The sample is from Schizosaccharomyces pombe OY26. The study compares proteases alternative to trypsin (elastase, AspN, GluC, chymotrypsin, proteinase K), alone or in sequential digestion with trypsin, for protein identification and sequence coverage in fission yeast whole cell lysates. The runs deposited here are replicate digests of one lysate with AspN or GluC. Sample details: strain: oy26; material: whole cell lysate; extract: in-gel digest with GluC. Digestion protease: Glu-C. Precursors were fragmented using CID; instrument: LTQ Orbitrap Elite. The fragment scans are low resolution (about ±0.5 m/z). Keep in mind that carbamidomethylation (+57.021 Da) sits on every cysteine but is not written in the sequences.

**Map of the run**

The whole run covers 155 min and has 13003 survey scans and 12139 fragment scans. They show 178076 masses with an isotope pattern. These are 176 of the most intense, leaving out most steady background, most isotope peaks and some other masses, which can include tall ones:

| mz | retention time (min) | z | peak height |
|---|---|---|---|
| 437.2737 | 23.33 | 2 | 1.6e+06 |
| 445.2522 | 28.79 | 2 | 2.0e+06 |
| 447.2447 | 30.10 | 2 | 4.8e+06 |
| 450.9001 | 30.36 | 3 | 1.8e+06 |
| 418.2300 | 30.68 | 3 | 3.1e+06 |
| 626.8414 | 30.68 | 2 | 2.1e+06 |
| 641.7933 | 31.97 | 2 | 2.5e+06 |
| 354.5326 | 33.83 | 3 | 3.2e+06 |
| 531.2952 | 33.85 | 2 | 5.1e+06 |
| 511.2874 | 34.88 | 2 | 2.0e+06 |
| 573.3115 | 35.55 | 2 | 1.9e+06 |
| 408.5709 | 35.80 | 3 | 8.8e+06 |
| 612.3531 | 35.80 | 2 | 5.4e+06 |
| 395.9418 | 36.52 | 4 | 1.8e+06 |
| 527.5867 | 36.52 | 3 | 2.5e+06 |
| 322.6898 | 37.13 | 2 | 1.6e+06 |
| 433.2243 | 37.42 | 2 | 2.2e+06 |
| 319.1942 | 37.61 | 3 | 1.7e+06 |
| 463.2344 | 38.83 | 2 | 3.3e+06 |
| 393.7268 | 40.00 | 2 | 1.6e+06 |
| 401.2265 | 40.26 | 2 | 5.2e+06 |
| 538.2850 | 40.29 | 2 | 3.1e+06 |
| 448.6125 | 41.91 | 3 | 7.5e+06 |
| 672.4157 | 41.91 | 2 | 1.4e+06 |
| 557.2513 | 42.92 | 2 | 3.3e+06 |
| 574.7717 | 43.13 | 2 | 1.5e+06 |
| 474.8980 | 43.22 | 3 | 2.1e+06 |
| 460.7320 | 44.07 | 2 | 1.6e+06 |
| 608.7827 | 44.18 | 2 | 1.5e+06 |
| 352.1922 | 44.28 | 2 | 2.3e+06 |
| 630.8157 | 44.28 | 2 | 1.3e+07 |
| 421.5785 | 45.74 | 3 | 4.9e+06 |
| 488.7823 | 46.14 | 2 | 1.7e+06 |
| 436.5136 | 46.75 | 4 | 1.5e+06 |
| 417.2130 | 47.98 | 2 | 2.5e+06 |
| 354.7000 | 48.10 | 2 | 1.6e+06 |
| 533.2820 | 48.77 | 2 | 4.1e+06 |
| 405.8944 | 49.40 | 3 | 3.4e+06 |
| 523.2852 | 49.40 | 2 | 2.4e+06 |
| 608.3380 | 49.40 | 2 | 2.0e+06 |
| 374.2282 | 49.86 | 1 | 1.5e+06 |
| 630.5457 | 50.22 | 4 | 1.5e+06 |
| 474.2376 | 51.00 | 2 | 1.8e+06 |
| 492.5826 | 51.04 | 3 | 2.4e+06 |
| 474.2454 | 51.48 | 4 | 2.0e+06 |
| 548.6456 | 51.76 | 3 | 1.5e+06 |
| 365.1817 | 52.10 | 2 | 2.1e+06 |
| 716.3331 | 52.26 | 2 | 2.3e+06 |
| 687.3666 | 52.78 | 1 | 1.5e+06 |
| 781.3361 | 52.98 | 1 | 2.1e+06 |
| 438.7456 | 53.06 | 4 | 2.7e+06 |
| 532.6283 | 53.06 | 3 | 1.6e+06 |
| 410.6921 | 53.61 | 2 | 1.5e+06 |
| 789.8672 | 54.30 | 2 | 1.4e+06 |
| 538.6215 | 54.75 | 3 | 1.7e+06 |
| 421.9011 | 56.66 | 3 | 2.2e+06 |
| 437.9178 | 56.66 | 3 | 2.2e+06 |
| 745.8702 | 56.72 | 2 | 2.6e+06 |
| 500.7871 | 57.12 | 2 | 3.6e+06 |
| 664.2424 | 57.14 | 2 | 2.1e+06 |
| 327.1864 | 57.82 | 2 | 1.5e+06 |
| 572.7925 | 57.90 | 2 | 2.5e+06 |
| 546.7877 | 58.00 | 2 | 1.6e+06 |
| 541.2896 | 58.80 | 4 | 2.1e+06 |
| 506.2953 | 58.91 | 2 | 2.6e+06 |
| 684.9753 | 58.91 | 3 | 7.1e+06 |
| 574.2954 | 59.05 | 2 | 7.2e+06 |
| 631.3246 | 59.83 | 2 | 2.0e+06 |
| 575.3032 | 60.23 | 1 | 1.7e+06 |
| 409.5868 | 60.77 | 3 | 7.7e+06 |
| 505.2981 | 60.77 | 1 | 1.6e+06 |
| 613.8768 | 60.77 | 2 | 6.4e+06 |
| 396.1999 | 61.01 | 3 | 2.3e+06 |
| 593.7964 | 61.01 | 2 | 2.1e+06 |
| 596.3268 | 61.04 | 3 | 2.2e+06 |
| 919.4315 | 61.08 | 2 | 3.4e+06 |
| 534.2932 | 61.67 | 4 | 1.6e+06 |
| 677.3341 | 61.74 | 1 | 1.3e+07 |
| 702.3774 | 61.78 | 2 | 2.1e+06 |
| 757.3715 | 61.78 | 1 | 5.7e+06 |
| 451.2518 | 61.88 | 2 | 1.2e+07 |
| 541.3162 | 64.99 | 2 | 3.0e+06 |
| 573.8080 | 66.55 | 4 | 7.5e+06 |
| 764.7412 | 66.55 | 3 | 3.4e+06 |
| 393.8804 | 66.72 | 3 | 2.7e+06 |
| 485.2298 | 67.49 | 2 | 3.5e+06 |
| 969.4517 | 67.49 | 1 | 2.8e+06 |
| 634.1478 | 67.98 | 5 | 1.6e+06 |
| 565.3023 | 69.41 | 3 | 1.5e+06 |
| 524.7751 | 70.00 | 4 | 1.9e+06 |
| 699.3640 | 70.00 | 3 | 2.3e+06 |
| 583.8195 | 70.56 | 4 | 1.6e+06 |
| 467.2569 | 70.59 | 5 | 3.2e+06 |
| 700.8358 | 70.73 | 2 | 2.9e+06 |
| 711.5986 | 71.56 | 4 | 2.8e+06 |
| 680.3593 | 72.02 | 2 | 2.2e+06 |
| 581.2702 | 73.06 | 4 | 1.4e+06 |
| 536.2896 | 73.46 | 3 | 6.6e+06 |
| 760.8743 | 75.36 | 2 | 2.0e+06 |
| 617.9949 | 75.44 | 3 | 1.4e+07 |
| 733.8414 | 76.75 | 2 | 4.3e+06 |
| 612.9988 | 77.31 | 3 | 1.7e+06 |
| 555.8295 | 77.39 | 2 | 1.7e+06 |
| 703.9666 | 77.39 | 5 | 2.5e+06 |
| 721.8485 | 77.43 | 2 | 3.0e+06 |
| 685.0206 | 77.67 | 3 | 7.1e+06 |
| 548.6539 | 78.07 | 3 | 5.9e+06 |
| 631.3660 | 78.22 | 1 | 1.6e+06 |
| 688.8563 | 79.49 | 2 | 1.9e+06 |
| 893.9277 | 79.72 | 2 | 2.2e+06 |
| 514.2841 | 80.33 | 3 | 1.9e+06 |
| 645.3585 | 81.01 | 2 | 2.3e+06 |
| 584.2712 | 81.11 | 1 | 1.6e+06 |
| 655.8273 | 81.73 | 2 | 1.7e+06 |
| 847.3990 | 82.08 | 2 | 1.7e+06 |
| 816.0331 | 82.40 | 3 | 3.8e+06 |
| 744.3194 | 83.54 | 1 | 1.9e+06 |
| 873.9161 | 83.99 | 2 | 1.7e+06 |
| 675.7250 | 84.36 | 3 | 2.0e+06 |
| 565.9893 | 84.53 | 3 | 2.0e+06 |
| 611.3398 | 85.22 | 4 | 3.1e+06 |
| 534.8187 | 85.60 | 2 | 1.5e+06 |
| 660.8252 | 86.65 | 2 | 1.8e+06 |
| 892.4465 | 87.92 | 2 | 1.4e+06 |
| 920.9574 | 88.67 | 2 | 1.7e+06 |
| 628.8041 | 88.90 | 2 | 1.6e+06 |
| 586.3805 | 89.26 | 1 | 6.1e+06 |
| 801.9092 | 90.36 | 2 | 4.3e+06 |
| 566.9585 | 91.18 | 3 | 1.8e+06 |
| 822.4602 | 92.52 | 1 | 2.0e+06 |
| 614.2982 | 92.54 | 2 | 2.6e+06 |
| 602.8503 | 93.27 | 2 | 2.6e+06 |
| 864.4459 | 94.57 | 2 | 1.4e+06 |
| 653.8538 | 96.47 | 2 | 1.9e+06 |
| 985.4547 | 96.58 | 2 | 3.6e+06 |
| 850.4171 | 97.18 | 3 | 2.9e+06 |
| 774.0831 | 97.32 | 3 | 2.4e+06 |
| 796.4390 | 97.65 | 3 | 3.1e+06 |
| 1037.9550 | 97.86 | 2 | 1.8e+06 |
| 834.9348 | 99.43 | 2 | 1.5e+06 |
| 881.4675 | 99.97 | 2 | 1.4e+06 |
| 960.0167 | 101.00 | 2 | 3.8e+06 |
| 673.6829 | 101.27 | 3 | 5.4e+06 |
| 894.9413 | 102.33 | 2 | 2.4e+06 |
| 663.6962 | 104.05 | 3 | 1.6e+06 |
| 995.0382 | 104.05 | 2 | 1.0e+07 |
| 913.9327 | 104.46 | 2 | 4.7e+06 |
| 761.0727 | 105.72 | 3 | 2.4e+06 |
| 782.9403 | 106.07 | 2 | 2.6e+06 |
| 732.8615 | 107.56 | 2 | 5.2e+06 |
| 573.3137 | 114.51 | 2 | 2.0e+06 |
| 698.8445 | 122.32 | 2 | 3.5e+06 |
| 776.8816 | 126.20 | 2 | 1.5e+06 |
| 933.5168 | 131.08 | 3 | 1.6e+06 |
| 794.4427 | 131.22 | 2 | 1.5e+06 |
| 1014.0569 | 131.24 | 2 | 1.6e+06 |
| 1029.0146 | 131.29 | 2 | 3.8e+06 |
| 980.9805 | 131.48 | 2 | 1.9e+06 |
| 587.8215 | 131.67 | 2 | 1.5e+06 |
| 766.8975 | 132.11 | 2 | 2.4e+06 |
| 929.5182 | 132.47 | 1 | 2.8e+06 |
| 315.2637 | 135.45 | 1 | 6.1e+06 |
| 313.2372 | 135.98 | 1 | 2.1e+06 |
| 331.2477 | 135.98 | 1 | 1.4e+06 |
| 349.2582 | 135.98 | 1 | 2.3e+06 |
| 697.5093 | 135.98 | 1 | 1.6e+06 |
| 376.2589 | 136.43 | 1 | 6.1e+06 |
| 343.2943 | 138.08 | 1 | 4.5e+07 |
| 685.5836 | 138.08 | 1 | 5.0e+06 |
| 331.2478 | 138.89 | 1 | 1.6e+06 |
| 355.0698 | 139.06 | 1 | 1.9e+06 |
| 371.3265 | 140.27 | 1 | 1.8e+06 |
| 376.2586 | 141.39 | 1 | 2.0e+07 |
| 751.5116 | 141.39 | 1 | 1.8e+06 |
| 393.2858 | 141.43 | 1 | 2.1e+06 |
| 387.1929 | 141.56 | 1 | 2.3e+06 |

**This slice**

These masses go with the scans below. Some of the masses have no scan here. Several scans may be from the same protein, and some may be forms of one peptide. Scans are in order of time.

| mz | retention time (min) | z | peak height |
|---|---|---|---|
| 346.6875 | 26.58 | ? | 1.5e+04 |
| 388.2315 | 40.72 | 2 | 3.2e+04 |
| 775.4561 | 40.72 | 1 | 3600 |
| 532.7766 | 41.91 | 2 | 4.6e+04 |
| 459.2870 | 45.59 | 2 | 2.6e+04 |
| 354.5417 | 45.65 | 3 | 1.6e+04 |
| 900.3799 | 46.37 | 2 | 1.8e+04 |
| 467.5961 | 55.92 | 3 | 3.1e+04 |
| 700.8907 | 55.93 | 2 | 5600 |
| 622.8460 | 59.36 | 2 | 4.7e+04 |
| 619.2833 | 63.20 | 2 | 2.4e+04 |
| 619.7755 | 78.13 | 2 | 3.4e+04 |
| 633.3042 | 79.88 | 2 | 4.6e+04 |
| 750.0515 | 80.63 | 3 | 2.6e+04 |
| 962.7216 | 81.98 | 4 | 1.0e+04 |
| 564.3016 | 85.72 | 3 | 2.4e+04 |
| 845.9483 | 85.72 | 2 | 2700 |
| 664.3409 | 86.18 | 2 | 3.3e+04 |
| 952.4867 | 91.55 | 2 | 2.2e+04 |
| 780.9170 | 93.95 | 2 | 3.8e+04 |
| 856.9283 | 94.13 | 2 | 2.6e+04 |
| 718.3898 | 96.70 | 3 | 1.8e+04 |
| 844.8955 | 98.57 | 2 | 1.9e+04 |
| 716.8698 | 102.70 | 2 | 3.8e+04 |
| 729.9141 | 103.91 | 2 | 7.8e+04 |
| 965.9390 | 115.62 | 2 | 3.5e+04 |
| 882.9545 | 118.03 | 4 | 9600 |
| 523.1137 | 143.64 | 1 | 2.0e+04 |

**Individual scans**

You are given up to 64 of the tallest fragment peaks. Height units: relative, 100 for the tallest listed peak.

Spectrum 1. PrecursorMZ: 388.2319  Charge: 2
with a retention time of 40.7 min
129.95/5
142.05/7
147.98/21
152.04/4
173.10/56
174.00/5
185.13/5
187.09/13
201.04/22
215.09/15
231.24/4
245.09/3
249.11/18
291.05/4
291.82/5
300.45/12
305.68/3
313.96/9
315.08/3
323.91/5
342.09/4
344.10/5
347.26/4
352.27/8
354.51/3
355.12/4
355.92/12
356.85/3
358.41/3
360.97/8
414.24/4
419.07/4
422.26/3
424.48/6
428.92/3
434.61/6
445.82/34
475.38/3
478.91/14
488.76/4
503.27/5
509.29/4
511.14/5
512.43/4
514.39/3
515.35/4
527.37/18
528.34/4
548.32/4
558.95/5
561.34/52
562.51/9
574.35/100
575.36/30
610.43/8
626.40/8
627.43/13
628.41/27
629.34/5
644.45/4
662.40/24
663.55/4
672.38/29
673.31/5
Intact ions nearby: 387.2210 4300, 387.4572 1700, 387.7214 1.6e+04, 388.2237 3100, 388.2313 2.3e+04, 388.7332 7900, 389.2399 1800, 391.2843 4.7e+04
Match: LTKAITE
Reliability: 0.85
Competing matches: none found
Ion assignments: 147.98 = y1; 249.11 = y2; 561.34 = y5; 662.40 = y6; 215.09 = b2; 414.24 = b4; 527.37 = b5; 628.41 = b6; 644.45 = y6-H2O; 509.29 = b5-H2O; 610.43 = b6-H2O; 187.09 = a2; 528.34 = b5 iso1; 562.51 = y5 iso1; 629.34 = b6 iso1; 663.55 = y6 iso1

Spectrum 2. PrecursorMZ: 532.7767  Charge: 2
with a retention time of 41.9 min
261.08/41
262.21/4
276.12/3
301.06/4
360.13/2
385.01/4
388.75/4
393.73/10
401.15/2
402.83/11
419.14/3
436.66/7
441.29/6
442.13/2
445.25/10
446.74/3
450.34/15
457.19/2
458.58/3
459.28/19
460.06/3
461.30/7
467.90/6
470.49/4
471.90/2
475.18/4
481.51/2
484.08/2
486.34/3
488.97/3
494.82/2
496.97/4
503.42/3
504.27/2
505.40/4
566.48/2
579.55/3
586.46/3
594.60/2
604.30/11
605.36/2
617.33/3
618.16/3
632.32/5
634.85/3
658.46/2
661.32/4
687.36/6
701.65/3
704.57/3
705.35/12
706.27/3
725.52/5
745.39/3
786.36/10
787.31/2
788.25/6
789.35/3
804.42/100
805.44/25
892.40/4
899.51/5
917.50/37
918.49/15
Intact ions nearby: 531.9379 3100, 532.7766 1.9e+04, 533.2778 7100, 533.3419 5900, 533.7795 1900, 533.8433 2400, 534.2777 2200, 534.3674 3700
Match: ATKSSETVIE
Reliability: 0.99
Competing matches: none found
Ion assignments: 261.08 = y2; 461.30 = y4; 892.40 = y8; 475.18 = b5; 604.30 = b6; 705.35 = b7; 804.42 = b8; 402.83 = b8++; 917.50 = b9; 459.28 = b9++; 457.19 = b5-H2O; 687.36 = b7-H2O; 786.36 = b8-H2O; 393.73 = b8-H2O++; 899.51 = b9-H2O; 450.34 = b9-H2O++; 605.36 = b6 iso1; 706.27 = b7 iso1; 805.44 = b8 iso1; 918.49 = b9 iso1

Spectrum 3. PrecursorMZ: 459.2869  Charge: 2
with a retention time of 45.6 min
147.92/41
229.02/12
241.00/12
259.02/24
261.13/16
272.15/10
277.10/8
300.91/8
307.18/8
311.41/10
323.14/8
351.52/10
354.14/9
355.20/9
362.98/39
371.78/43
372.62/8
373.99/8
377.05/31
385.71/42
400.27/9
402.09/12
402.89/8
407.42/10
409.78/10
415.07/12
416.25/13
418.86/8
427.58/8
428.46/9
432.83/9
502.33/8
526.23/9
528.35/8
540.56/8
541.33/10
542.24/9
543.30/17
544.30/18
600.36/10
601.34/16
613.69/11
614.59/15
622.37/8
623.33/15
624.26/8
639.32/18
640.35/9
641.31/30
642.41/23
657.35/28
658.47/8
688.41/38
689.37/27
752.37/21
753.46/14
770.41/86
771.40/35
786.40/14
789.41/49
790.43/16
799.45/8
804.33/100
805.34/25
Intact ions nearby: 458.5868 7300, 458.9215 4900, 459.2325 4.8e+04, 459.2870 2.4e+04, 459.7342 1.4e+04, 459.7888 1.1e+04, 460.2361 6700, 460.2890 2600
Match: KTSVKLLE
Reliability: 0.99
Competing matches: none found
Ion assignments: 147.92 = y1; 261.13 = y2; 502.33 = y4; 601.34 = y5; 688.41 = y6; 789.41 = y7; 416.25 = b4; 544.30 = b5; 657.35 = b6; 770.41 = b7; 385.71 = b7++; 526.23 = b5-H2O; 639.32 = b6-H2O; 752.37 = b7-H2O; 658.47 = b6 iso1; 771.40 = b7 iso1; 790.43 = y7 iso1

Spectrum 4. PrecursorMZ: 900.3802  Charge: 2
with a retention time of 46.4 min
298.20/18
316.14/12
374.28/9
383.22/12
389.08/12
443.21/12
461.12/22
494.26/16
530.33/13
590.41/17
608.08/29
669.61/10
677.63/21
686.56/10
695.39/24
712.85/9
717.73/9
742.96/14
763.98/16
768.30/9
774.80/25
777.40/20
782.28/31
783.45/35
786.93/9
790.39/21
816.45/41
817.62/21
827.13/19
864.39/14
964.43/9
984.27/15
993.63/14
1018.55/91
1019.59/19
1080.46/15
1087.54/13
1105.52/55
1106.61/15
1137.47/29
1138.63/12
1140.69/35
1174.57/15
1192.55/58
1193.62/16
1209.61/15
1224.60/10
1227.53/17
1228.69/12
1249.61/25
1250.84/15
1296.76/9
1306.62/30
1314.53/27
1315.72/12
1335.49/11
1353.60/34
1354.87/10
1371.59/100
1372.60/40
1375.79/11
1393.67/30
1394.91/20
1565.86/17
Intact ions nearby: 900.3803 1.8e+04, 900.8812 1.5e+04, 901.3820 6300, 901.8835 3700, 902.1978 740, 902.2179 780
Match: IDSIGSSRSDSSGGSGDSE
Reliability: 0.99
Competing matches: none found
Ion assignments: 494.26 = y5; 695.39 = y8; 782.28 = y9; 984.27 = y11; 1140.69 = y12; 1227.53 = y13; 1314.53 = y14; 1371.59 = y15; 686.56 = y15++; 742.96 = y16++; 316.14 = b3; 816.45 = b8; 1018.55 = b10; 1105.52 = b11; 1192.55 = b12; 1249.61 = b13; 1306.62 = b14; 1393.67 = b15; 783.45 = b17++; 298.20 = b3-H2O; 1087.54 = b11-H2O; 1174.57 = b12-H2O; 817.62 = b8 iso1; 1019.59 = b10 iso1; 1106.61 = b11 iso1; 1193.62 = b12 iso1; 1228.69 = y13 iso1; 1315.72 = y14 iso1; 1372.60 = y15 iso1

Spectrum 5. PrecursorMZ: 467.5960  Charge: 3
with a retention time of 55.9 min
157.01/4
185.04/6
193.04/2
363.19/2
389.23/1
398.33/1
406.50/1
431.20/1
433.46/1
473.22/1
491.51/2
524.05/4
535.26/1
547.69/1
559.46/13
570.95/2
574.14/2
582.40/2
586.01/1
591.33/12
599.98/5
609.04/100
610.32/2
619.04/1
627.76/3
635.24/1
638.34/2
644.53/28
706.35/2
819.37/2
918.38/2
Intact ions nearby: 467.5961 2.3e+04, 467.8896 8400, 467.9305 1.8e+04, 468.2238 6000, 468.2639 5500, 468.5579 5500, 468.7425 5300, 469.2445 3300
Match: LAVAKVLNKGDSGE
Reliability: 0.99
Competing matches: none found
Ion assignments: 819.37 = y8; 524.05 = y10++; 559.46 = y11++; 609.04 = y12++; 644.53 = y13++; 185.04 = b2; 582.40 = b6; 627.76 = b13++; 574.14 = y6-H2O; 599.98 = y12-H2O++; 157.01 = a2

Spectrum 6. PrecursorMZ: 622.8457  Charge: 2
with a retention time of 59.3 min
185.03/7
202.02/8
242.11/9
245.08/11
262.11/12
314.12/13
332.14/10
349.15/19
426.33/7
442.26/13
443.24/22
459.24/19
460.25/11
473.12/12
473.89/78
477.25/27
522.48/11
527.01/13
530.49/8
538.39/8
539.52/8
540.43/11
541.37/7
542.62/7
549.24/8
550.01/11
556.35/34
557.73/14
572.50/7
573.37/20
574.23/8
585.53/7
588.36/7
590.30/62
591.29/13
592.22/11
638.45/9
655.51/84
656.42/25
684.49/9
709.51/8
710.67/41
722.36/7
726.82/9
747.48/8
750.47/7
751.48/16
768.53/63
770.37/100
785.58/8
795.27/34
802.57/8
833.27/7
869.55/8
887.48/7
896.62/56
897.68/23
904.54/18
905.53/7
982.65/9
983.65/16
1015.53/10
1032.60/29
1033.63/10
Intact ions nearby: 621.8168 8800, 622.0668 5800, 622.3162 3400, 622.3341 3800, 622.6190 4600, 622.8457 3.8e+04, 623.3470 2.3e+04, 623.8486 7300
Match: VLKTNVLQSNE
Reliability: 0.99
Competing matches: none found
Ion assignments: 262.11 = y2; 349.15 = y3; 477.25 = y4; 590.30 = y5; 904.54 = y8; 1032.60 = y9; 442.26 = b4; 556.35 = b5; 655.51 = b6; 768.53 = b7; 896.62 = b8; 983.65 = b9; 245.08 = y2-NH3; 332.14 = y3-NH3; 459.24 = y4-H2O; 887.48 = y8-NH3; 1015.53 = y9-NH3; 538.39 = b5-H2O; 638.45 = b6-NH3; 750.47 = b7-H2O; 751.48 = b7-NH3; 573.37 = y10++ or y5-NH3; 591.29 = y5 iso1; 656.42 = b6 iso1; 897.68 = b8 iso1; 905.53 = y8 iso1; 1033.63 = y9 iso1

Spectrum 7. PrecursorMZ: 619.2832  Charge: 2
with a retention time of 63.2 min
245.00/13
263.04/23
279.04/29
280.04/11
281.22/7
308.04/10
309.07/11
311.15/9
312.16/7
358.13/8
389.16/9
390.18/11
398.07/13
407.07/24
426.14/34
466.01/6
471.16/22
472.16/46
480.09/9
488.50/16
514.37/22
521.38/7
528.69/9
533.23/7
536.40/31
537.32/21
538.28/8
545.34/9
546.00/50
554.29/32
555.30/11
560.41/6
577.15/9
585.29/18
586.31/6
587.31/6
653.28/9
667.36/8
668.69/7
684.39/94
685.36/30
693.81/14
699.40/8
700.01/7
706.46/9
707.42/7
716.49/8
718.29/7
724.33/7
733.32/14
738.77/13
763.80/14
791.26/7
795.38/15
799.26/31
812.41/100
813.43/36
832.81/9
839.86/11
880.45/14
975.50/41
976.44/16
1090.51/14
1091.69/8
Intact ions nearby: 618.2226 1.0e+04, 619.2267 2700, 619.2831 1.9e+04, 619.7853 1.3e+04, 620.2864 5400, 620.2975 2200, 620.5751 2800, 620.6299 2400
Match: NGWRAVQYDE
Reliability: 0.99
Competing matches: none found
Ion assignments: 263.04 = y2; 426.14 = y3; 554.29 = y4; 653.28 = y5; 724.33 = y6; 880.45 = y7; 358.13 = b3; 514.37 = b4; 585.29 = b5; 684.39 = b6; 812.41 = b7; 975.50 = b8; 1090.51 = b9; 546.00 = b9++; 667.36 = b6-NH3; 795.38 = b7-NH3; 555.30 = y4 iso1; 586.31 = b5 iso1; 685.36 = b6 iso1; 813.43 = b7 iso1; 976.44 = b8 iso1; 1091.69 = b9 iso1

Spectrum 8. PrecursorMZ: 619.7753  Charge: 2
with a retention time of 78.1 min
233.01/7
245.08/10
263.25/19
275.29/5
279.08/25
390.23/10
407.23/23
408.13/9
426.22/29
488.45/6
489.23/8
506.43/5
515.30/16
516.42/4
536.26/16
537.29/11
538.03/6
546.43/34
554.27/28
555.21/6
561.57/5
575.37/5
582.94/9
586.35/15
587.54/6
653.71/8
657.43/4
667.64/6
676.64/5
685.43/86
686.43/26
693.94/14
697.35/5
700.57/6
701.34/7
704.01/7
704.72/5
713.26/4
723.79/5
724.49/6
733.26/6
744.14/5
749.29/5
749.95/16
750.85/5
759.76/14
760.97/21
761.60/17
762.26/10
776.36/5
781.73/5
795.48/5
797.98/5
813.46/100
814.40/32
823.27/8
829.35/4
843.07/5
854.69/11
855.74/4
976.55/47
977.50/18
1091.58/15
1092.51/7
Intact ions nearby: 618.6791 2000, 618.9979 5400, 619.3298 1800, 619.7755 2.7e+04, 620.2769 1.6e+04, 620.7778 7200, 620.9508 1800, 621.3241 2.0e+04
Relative to scan 7, the neutral mass is about 0.98 Da heavier. Recurring here: scan 7's b9++, y2, y3, y4 and y6.
Match: N[+0.9840]GWRAVQYDE
Reliability: 0.98
Competing matches: none found
Ion assignments: 263.25 = y2; 426.22 = y3; 554.27 = y4; 724.49 = y6; 515.30 = b4; 586.35 = b5; 685.43 = b6; 813.46 = b7; 407.23 = b7++; 976.55 = b8; 1091.58 = b9; 546.43 = b9++; 245.08 = y2-H2O; 536.26 = y4-H2O; 795.48 = b7-H2O; 657.43 = a6; 516.42 = b4 iso1; 555.21 = y4 iso1; 587.54 = b5 iso1; 686.43 = b6 iso1; 814.40 = b7 iso1; 977.50 = b8 iso1; 1092.51 = b9 iso1

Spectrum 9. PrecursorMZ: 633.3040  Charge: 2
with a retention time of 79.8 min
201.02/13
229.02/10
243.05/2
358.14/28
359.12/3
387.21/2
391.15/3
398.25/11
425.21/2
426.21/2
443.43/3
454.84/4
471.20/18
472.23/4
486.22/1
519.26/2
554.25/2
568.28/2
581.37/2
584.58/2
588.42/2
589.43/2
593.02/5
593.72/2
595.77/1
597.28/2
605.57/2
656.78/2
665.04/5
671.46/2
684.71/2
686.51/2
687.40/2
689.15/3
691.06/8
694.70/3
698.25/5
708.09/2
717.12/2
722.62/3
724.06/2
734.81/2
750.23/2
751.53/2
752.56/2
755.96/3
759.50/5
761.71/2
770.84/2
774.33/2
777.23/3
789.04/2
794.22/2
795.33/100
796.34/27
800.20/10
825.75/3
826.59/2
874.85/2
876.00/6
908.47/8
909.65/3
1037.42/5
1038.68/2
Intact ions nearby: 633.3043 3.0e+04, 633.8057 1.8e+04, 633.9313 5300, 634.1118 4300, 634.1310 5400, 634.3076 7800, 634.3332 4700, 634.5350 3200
Match: DIELPSGYRSE
Reliability: 0.99
Competing matches: none found
Ion assignments: 391.15 = y3; 554.25 = y4; 698.25 = y6; 795.33 = y7; 398.25 = y7++; 908.47 = y8; 454.84 = y8++; 1037.42 = y9; 519.26 = y9++; 229.02 = b2; 358.14 = b3; 471.20 = b4; 568.28 = b5; 777.23 = y7-H2O; 201.02 = a2; 359.12 = b3 iso1; 472.23 = b4 iso1; 796.34 = y7 iso1; 909.65 = y8 iso1

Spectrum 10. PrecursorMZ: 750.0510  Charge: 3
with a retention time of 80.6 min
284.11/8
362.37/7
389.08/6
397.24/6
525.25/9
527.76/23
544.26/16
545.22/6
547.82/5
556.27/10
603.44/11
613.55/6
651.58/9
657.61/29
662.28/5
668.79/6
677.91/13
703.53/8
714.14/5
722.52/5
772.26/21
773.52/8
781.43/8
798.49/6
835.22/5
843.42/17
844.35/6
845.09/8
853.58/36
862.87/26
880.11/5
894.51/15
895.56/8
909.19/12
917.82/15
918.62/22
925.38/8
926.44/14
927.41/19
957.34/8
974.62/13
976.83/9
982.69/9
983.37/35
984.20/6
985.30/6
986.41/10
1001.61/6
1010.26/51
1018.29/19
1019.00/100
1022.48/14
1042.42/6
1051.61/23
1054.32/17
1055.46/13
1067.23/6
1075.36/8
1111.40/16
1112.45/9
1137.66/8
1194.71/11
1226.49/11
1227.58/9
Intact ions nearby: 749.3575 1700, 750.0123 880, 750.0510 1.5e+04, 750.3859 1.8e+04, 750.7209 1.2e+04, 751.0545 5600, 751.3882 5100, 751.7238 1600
Match: VLALQKQLQDGPNADIHQME
Reliability: 0.99
Competing matches: none found
Ion assignments: 544.26 = y4; 772.26 = y6; 843.42 = y7; 957.34 = y8; 1054.32 = y9; 527.76 = y9++; 1111.40 = y10; 556.27 = y10++; 1226.49 = y11; 677.91 = y12++; 798.49 = y14++; 862.87 = y15++; 926.44 = y16++; 983.37 = y17++; 1018.29 = y18++; 284.11 = b3; 397.24 = b4; 525.25 = b5; 781.43 = b7; 894.51 = b8; 1022.48 = b9; 1137.66 = b10; 1194.71 = b11; 703.53 = b13++; 389.08 = y3-H2O; 668.79 = y12-H2O++; 545.22 = y4 iso1; 844.35 = y7 iso1; 895.56 = b8 iso1; 1055.46 = y9 iso1; 1112.45 = y10 iso1; 1227.58 = y11 iso1

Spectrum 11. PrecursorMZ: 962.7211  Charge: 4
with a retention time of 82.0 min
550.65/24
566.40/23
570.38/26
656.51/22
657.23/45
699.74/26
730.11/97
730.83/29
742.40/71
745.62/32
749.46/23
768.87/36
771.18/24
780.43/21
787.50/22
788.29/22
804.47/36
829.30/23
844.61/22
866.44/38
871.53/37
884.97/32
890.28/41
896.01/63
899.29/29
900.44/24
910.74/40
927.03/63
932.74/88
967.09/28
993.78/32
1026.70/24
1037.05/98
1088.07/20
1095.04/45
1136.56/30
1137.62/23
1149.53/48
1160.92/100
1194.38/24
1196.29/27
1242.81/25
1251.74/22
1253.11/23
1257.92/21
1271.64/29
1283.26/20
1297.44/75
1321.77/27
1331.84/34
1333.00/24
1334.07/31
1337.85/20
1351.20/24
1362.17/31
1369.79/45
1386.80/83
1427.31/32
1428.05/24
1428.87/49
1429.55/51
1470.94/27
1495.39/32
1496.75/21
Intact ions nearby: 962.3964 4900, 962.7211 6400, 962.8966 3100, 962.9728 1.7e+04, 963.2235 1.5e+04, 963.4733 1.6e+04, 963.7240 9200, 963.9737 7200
Match: unassigned

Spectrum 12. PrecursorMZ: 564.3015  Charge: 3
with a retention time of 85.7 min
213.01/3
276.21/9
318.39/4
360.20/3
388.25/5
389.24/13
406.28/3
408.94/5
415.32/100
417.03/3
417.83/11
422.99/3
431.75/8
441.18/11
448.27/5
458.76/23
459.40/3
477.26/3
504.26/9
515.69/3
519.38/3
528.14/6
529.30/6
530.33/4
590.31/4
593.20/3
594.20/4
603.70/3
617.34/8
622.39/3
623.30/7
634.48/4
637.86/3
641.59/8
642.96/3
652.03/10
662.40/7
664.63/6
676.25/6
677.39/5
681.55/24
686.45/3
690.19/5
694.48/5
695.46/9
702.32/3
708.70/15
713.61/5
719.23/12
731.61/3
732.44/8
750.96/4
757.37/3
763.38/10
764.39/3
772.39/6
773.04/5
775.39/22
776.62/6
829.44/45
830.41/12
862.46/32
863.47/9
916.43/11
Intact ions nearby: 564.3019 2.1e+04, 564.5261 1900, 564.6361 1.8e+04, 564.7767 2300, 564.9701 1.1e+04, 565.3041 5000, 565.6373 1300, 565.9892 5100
Match: GKYVVDISPDIDIKE
Reliability: 0.99
Competing matches: none found
Ion assignments: 276.21 = y2; 389.24 = y3; 504.26 = y4; 617.34 = y5; 732.44 = y6; 829.44 = y7; 415.32 = y7++; 916.43 = y8; 458.76 = y8++; 622.39 = y11++; 448.27 = b4; 662.40 = b6; 775.39 = b7; 388.25 = b7++; 862.46 = b8; 431.75 = b8++; 652.03 = b12++; 708.70 = b13++; 772.39 = b14++; 763.38 = b14-H2O++; 830.41 = y7 iso1; 863.47 = b8 iso1

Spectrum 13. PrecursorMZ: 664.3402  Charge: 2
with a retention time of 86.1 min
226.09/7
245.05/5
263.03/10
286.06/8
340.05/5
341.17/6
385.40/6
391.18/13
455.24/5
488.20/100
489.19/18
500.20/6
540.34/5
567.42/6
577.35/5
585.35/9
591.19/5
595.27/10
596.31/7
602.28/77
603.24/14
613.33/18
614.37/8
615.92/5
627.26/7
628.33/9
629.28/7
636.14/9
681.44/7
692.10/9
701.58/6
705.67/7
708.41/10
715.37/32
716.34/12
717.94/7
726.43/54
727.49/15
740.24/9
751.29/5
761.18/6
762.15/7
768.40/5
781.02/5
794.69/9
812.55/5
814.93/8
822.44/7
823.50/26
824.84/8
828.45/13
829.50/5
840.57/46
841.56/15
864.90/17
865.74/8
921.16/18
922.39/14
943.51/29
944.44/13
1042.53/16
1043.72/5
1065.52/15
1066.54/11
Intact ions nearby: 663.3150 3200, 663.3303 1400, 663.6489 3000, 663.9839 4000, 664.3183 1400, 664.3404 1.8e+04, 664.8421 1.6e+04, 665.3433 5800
Match: GEVVDLLNPKDE
Reliability: 0.99
Competing matches: none found
Ion assignments: 263.03 = y2; 391.18 = y3; 488.20 = y4; 602.28 = y5; 715.37 = y6; 828.45 = y7; 943.51 = y8; 1042.53 = y9; 286.06 = b3; 500.20 = b5; 613.33 = b6; 726.43 = b7; 840.57 = b8; 1065.52 = b10; 245.05 = y2-H2O; 595.27 = b6-H2O; 708.41 = b7-H2O; 822.44 = b8-H2O; 823.50 = b8-NH3; 585.35 = a6 or y5-NH3; 489.19 = y4 iso1; 603.24 = y5 iso1; 614.37 = b6 iso1; 716.34 = y6 iso1; 727.49 = b7 iso1; 829.50 = y7 iso1; 841.56 = b8 iso1; 944.44 = y8 iso1; 1043.72 = y9 iso1; 1066.54 = b10 iso1

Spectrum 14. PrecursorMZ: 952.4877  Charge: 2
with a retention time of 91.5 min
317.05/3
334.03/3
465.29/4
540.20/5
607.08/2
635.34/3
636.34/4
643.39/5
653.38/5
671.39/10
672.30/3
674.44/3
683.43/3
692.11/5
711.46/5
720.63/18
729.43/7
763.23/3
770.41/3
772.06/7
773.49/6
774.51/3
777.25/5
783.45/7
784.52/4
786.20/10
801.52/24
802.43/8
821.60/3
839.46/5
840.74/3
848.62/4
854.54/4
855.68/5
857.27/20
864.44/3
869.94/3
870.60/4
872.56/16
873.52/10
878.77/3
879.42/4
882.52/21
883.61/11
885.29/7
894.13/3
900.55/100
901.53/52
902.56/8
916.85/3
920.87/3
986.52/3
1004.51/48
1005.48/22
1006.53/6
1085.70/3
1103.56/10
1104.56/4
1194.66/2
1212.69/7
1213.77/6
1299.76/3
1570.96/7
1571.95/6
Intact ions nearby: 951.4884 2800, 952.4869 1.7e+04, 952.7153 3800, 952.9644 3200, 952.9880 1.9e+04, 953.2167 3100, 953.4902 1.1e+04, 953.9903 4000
Match: not identified

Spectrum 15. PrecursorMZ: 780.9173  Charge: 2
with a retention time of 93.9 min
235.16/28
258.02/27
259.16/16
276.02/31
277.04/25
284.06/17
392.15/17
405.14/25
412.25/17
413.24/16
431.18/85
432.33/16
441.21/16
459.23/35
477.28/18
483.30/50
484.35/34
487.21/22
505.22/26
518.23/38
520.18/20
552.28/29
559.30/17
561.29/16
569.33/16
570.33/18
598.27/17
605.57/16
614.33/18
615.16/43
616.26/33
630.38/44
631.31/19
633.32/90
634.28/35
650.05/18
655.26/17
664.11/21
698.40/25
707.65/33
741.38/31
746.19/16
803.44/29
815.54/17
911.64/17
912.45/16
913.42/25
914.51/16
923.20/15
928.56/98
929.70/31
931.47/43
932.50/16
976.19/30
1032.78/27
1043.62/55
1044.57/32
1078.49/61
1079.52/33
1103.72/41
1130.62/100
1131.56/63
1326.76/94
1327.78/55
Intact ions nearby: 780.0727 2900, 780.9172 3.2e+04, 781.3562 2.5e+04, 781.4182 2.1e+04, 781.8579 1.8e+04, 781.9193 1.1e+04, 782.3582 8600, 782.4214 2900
Match: AKLAVFQGIDSPVSE
Reliability: 0.99
Competing matches: none found
Ion assignments: 235.16 = y2; 431.18 = y4; 518.23 = y5; 633.32 = y6; 803.44 = y8; 931.47 = y9; 1078.49 = y10; 483.30 = b5; 630.38 = b6; 815.54 = b8; 928.56 = b9; 1043.62 = b10; 1130.62 = b11; 614.33 = b12++; 1326.76 = b13; 664.11 = b13++; 913.42 = y9-H2O; 432.33 = y4 iso1; 631.31 = b6 iso1; 634.28 = y6 iso1; 914.51 = y9-H2O iso1; 929.70 = b9 iso1; 932.50 = y9 iso1; 1044.57 = b10 iso1; 1079.52 = y10 iso1; 1131.56 = b11 iso1; 1327.78 = b13 iso1

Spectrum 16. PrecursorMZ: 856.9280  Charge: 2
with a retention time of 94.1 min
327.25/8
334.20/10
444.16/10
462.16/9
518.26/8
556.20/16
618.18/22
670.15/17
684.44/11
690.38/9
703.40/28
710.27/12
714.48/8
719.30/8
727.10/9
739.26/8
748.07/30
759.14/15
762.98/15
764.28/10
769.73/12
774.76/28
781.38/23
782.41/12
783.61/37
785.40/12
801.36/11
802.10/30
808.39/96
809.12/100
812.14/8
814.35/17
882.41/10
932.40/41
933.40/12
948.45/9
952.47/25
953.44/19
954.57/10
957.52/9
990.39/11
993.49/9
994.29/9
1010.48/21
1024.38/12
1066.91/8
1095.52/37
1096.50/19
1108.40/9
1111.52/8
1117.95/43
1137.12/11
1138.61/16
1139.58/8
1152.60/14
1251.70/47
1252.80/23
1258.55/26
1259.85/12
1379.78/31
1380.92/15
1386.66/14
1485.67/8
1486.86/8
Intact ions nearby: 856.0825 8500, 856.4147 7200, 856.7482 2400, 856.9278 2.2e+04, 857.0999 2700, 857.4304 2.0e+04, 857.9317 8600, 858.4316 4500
Match: NIVQYYTQKIQDAE
Reliability: 0.99
Competing matches: none found
Ion assignments: 334.20 = y3; 462.16 = y4; 703.40 = y6; 932.40 = y8; 1095.52 = y9; 1258.55 = y10; 1386.66 = y11; 1485.67 = y12; 327.25 = b3; 618.18 = b5; 781.38 = b6; 882.41 = b7; 1010.48 = b8; 1138.61 = b9; 1251.70 = b10; 1379.78 = b11; 690.38 = b11++; 783.61 = b13++; 444.16 = y4-H2O; 814.35 = y7-NH3; 764.28 = b6-NH3; 993.49 = b8-NH3; 782.41 = b6 iso1; 933.40 = y8 iso1; 1096.50 = y9 iso1; 1139.58 = b9 iso1; 1252.80 = b10 iso1; 1380.92 = b11 iso1; 1486.86 = y12 iso1

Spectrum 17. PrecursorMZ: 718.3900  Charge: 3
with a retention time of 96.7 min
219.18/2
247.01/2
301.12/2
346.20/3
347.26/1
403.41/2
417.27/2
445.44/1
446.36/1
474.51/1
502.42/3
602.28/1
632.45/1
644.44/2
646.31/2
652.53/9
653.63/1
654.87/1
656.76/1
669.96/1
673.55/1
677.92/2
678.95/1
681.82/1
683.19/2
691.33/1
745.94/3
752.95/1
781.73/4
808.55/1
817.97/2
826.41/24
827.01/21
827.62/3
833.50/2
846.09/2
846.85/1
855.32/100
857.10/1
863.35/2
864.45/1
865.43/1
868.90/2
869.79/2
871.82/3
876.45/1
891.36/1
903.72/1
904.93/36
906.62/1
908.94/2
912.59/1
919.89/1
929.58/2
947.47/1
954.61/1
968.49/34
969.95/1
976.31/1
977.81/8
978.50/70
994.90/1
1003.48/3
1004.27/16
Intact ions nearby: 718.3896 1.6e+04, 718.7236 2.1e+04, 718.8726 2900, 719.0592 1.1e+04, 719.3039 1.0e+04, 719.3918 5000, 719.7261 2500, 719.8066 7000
Match: VVFVGPSLAHLSLQCRGIAE
Reliability: 0.90
Competing matches: none found
Ion assignments: 826.41 = y15++; 855.32 = y16++; 904.93 = y17++; 978.50 = y18++; 346.20 = b3; 502.42 = b5; 968.49 = b18++; 1003.48 = b19++; 929.58 = y8-NH3

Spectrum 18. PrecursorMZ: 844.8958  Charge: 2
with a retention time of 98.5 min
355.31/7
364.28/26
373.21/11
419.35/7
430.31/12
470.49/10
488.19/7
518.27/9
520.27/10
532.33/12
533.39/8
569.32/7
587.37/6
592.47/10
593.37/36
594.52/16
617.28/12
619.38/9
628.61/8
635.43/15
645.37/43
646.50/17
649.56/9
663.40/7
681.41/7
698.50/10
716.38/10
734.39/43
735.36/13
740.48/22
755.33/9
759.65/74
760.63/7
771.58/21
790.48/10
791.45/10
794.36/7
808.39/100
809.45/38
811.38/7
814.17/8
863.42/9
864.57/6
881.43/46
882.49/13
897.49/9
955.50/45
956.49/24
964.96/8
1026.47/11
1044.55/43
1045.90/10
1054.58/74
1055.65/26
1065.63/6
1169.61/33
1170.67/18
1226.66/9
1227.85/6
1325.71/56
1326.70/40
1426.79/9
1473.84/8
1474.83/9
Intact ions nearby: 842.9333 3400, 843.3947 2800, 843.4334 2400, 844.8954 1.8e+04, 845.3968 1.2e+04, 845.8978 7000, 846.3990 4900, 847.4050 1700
Match: SQKGMLYFVDGVTDE
Reliability: 0.99
Competing matches: none found
Ion assignments: 364.28 = y3; 520.27 = y5; 635.43 = y6; 734.39 = y7; 881.43 = y8; 1044.55 = y9; 1473.84 = y13; 532.33 = b5; 645.37 = b6; 808.39 = b7; 955.50 = b8; 1054.58 = b9; 1169.61 = b10; 1226.66 = b11; 1325.71 = b12; 663.40 = b12++; 1426.79 = b13; 771.58 = b14++; 617.28 = y6-H2O; 716.38 = y7-H2O; 863.42 = y8-H2O; 1026.47 = y9-H2O; 790.48 = b7-H2O; 791.45 = b7-NH3; 373.21 = a4; 646.50 = b6 iso1; 735.36 = y7 iso1; 809.45 = b7 iso1; 864.57 = y8-H2O iso1; 882.49 = y8 iso1; 956.49 = b8 iso1; 1055.65 = b9 iso1; 1170.67 = b10 iso1; 1227.85 = b11 iso1; 1326.70 = b12 iso1; 1474.83 = y13 iso1

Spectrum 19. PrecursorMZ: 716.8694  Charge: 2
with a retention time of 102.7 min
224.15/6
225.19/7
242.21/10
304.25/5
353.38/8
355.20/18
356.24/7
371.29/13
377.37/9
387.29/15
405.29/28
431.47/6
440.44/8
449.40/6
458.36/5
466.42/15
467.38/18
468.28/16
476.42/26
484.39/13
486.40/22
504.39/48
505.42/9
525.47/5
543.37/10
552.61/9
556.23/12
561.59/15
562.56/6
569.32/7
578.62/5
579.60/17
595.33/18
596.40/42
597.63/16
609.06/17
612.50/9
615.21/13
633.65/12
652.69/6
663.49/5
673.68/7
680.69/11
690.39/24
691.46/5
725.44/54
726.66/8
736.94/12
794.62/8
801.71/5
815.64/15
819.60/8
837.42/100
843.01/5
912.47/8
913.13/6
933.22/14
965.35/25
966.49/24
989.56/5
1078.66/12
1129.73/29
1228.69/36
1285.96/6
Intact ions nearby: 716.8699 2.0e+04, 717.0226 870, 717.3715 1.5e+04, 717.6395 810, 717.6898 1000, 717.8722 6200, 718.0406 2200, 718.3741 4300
Match: IQLLQEPGSYVGE
Reliability: 0.99
Competing matches: none found
Ion assignments: 304.25 = y3; 467.38 = y4; 837.42 = y8; 965.35 = y9; 1078.66 = y10; 242.21 = b2; 355.20 = b3; 596.40 = b5; 725.44 = b6; 1129.73 = b10; 1228.69 = b11; 690.39 = y7-H2O; 224.15 = b2-H2O; 225.19 = b2-NH3; 440.44 = a4; 794.62 = a7; 691.46 = y7-H2O iso1

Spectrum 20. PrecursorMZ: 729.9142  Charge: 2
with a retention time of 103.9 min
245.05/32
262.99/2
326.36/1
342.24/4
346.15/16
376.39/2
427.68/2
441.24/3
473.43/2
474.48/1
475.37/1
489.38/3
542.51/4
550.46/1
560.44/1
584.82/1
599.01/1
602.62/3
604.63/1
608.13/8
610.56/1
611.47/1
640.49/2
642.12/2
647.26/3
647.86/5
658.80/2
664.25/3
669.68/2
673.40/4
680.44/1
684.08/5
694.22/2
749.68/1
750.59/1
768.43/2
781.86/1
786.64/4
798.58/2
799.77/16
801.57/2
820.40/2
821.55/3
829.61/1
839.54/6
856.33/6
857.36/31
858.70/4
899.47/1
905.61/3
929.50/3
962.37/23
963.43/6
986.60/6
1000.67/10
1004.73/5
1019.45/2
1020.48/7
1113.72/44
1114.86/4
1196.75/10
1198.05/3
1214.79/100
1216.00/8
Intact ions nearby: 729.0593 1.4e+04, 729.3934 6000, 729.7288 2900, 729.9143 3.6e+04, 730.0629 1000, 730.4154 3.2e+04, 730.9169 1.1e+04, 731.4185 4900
Match: ILDLFAKQALTPE
Reliability: 0.99
Competing matches: none found
Ion assignments: 245.05 = y2; 346.15 = y3; 857.36 = y8; 342.24 = b3; 673.40 = b6; 801.57 = b7; 929.50 = b8; 1000.67 = b9; 1113.72 = b10; 1214.79 = b11; 441.24 = y4-H2O; 768.43 = y7-H2O; 839.54 = y8-H2O; 986.60 = y9-H2O; 1196.75 = b11-H2O; 608.13 = b11++ or y11-H2O++; 1114.86 = b10 iso1

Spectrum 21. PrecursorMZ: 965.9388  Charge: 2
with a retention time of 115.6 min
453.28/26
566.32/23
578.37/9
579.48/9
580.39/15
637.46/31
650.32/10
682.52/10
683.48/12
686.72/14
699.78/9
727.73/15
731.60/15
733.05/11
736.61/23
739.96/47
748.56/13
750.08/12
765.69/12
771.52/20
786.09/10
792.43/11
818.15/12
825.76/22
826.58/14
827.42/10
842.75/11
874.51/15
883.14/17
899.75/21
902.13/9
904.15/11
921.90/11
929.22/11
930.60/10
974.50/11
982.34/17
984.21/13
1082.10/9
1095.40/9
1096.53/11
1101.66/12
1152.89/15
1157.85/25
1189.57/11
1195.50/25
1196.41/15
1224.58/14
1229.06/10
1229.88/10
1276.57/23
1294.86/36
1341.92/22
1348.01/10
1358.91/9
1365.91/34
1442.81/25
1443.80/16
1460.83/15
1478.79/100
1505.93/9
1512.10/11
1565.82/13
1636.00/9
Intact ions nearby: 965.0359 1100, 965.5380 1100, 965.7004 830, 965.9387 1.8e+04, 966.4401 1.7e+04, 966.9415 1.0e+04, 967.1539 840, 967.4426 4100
Match: none found

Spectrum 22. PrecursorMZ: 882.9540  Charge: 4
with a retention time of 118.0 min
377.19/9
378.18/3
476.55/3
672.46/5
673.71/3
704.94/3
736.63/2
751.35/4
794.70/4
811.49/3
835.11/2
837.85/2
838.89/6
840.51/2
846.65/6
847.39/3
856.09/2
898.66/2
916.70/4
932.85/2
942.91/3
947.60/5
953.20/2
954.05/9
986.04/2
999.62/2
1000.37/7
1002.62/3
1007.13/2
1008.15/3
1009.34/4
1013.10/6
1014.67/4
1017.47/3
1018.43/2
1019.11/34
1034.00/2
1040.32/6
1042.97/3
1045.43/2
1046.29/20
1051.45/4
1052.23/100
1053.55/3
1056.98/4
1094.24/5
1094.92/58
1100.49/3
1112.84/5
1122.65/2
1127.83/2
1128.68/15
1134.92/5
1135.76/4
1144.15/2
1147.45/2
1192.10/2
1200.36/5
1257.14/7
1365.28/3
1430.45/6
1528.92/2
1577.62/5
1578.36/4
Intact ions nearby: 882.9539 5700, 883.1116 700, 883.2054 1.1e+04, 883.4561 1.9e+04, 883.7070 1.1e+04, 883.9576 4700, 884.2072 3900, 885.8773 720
Match: VSLHIASADSAPGFDKLSSDLSSLLTDEPVVKTE
Reliability: 0.90
Competing matches: none found
Ion assignments: 377.19 = y3; 672.46 = y6; 1017.47 = y9; 1200.36 = b24++; 378.18 = y3 iso1

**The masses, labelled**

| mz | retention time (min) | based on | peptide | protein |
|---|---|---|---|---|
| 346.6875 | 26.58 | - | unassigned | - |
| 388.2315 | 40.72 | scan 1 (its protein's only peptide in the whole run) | LTKAITE | SPAC2E11.17 (or a close relative) (rests on one peptide) |
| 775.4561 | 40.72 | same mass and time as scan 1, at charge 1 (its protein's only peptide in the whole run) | LTKAITE | SPAC2E11.17 (or a close relative) (rests on one peptide) |
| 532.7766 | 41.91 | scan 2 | ATKSSETVIE | SPAC23G3.12c |
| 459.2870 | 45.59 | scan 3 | KTSVKLLE | cym1 |
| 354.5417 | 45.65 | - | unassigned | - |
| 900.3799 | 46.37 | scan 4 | IDSIGSSRSDSSGGSGDSE | let1 |
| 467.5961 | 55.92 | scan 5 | LAVAKVLNKGDSGE | let1 |
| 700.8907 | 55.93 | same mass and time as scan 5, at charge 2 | LAVAKVLNKGDSGE | let1 |
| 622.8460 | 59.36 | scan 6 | VLKTNVLQSNE | let1 |
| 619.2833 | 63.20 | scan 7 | NGWRAVQYDE | SPAC23G3.12c |
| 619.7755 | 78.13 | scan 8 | N[+0.9840]GWRAVQYDE | SPAC23G3.12c |
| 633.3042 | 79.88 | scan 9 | DIELPSGYRSE | gdp1 |
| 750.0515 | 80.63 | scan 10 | VLALQKQLQDGPNADIHQME | erm1 |
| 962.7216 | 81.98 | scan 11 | unassigned | - |
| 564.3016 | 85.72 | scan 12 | GKYVVDISPDIDIKE | let1 |
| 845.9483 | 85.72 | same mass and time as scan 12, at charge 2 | GKYVVDISPDIDIKE | let1 |
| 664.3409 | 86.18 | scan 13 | GEVVDLLNPKDE | gdp1 |
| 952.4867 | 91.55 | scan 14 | unassigned | - |
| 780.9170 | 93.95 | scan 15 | AKLAVFQGIDSPVSE | cym1 |
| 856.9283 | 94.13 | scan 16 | NIVQYYTQKIQDAE | let1 |
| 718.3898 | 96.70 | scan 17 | VVFVGPSLAHLSLQCRGIAE | gdp1 |
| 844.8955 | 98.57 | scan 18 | SQKGMLYFVDGVTDE | cym1 |
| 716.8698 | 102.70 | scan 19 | IQLLQEPGSYVGE | let1 |
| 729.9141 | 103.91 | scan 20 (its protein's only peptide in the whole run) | ILDLFAKQALTPE | SPCC663.08c (rests on one peptide) |
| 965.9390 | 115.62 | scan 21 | unassigned | - |
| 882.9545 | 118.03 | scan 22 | VSLHIASADSAPGFDKLSSDLSSLLTDEPVVKTE | erm1 |
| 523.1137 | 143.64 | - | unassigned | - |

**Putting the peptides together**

- Scans 2, 7 and 8: 2 peptides of PDZ domain-containing protein C23G3.12c (SPAC23G3.12c, Q9P7S1). These scans cover residues 30-39 and 958-967 of its 996 residues.
- Scans 3, 15 and 18: 3 peptides of Presequence protease, mitochondrial (cym1, O42908). These scans cover residues 523-530 and 909-938 of its 992 residues.
- Scans 4, 5, 6, 12, 16 and 19: 6 peptides of 26S proteasome regulatory subunit 8 homolog (let1, P41836). These scans cover residues 4-28, 59-71, 89-103, 247-265 and 382-395 of its 403 residues.
- Scans 9, 13 and 17: 3 peptides of Guanosine-diphosphatase (gdp1, Q9UT35). These scans cover residues 50-72 and 387-406 of its 556 residues.
- Scans 10 and 22: 2 peptides of Putative endoplasmic reticulum metallopeptidase 1 (erm1, O94702). These scans cover residues 92-111 and 623-656 of its 822 residues.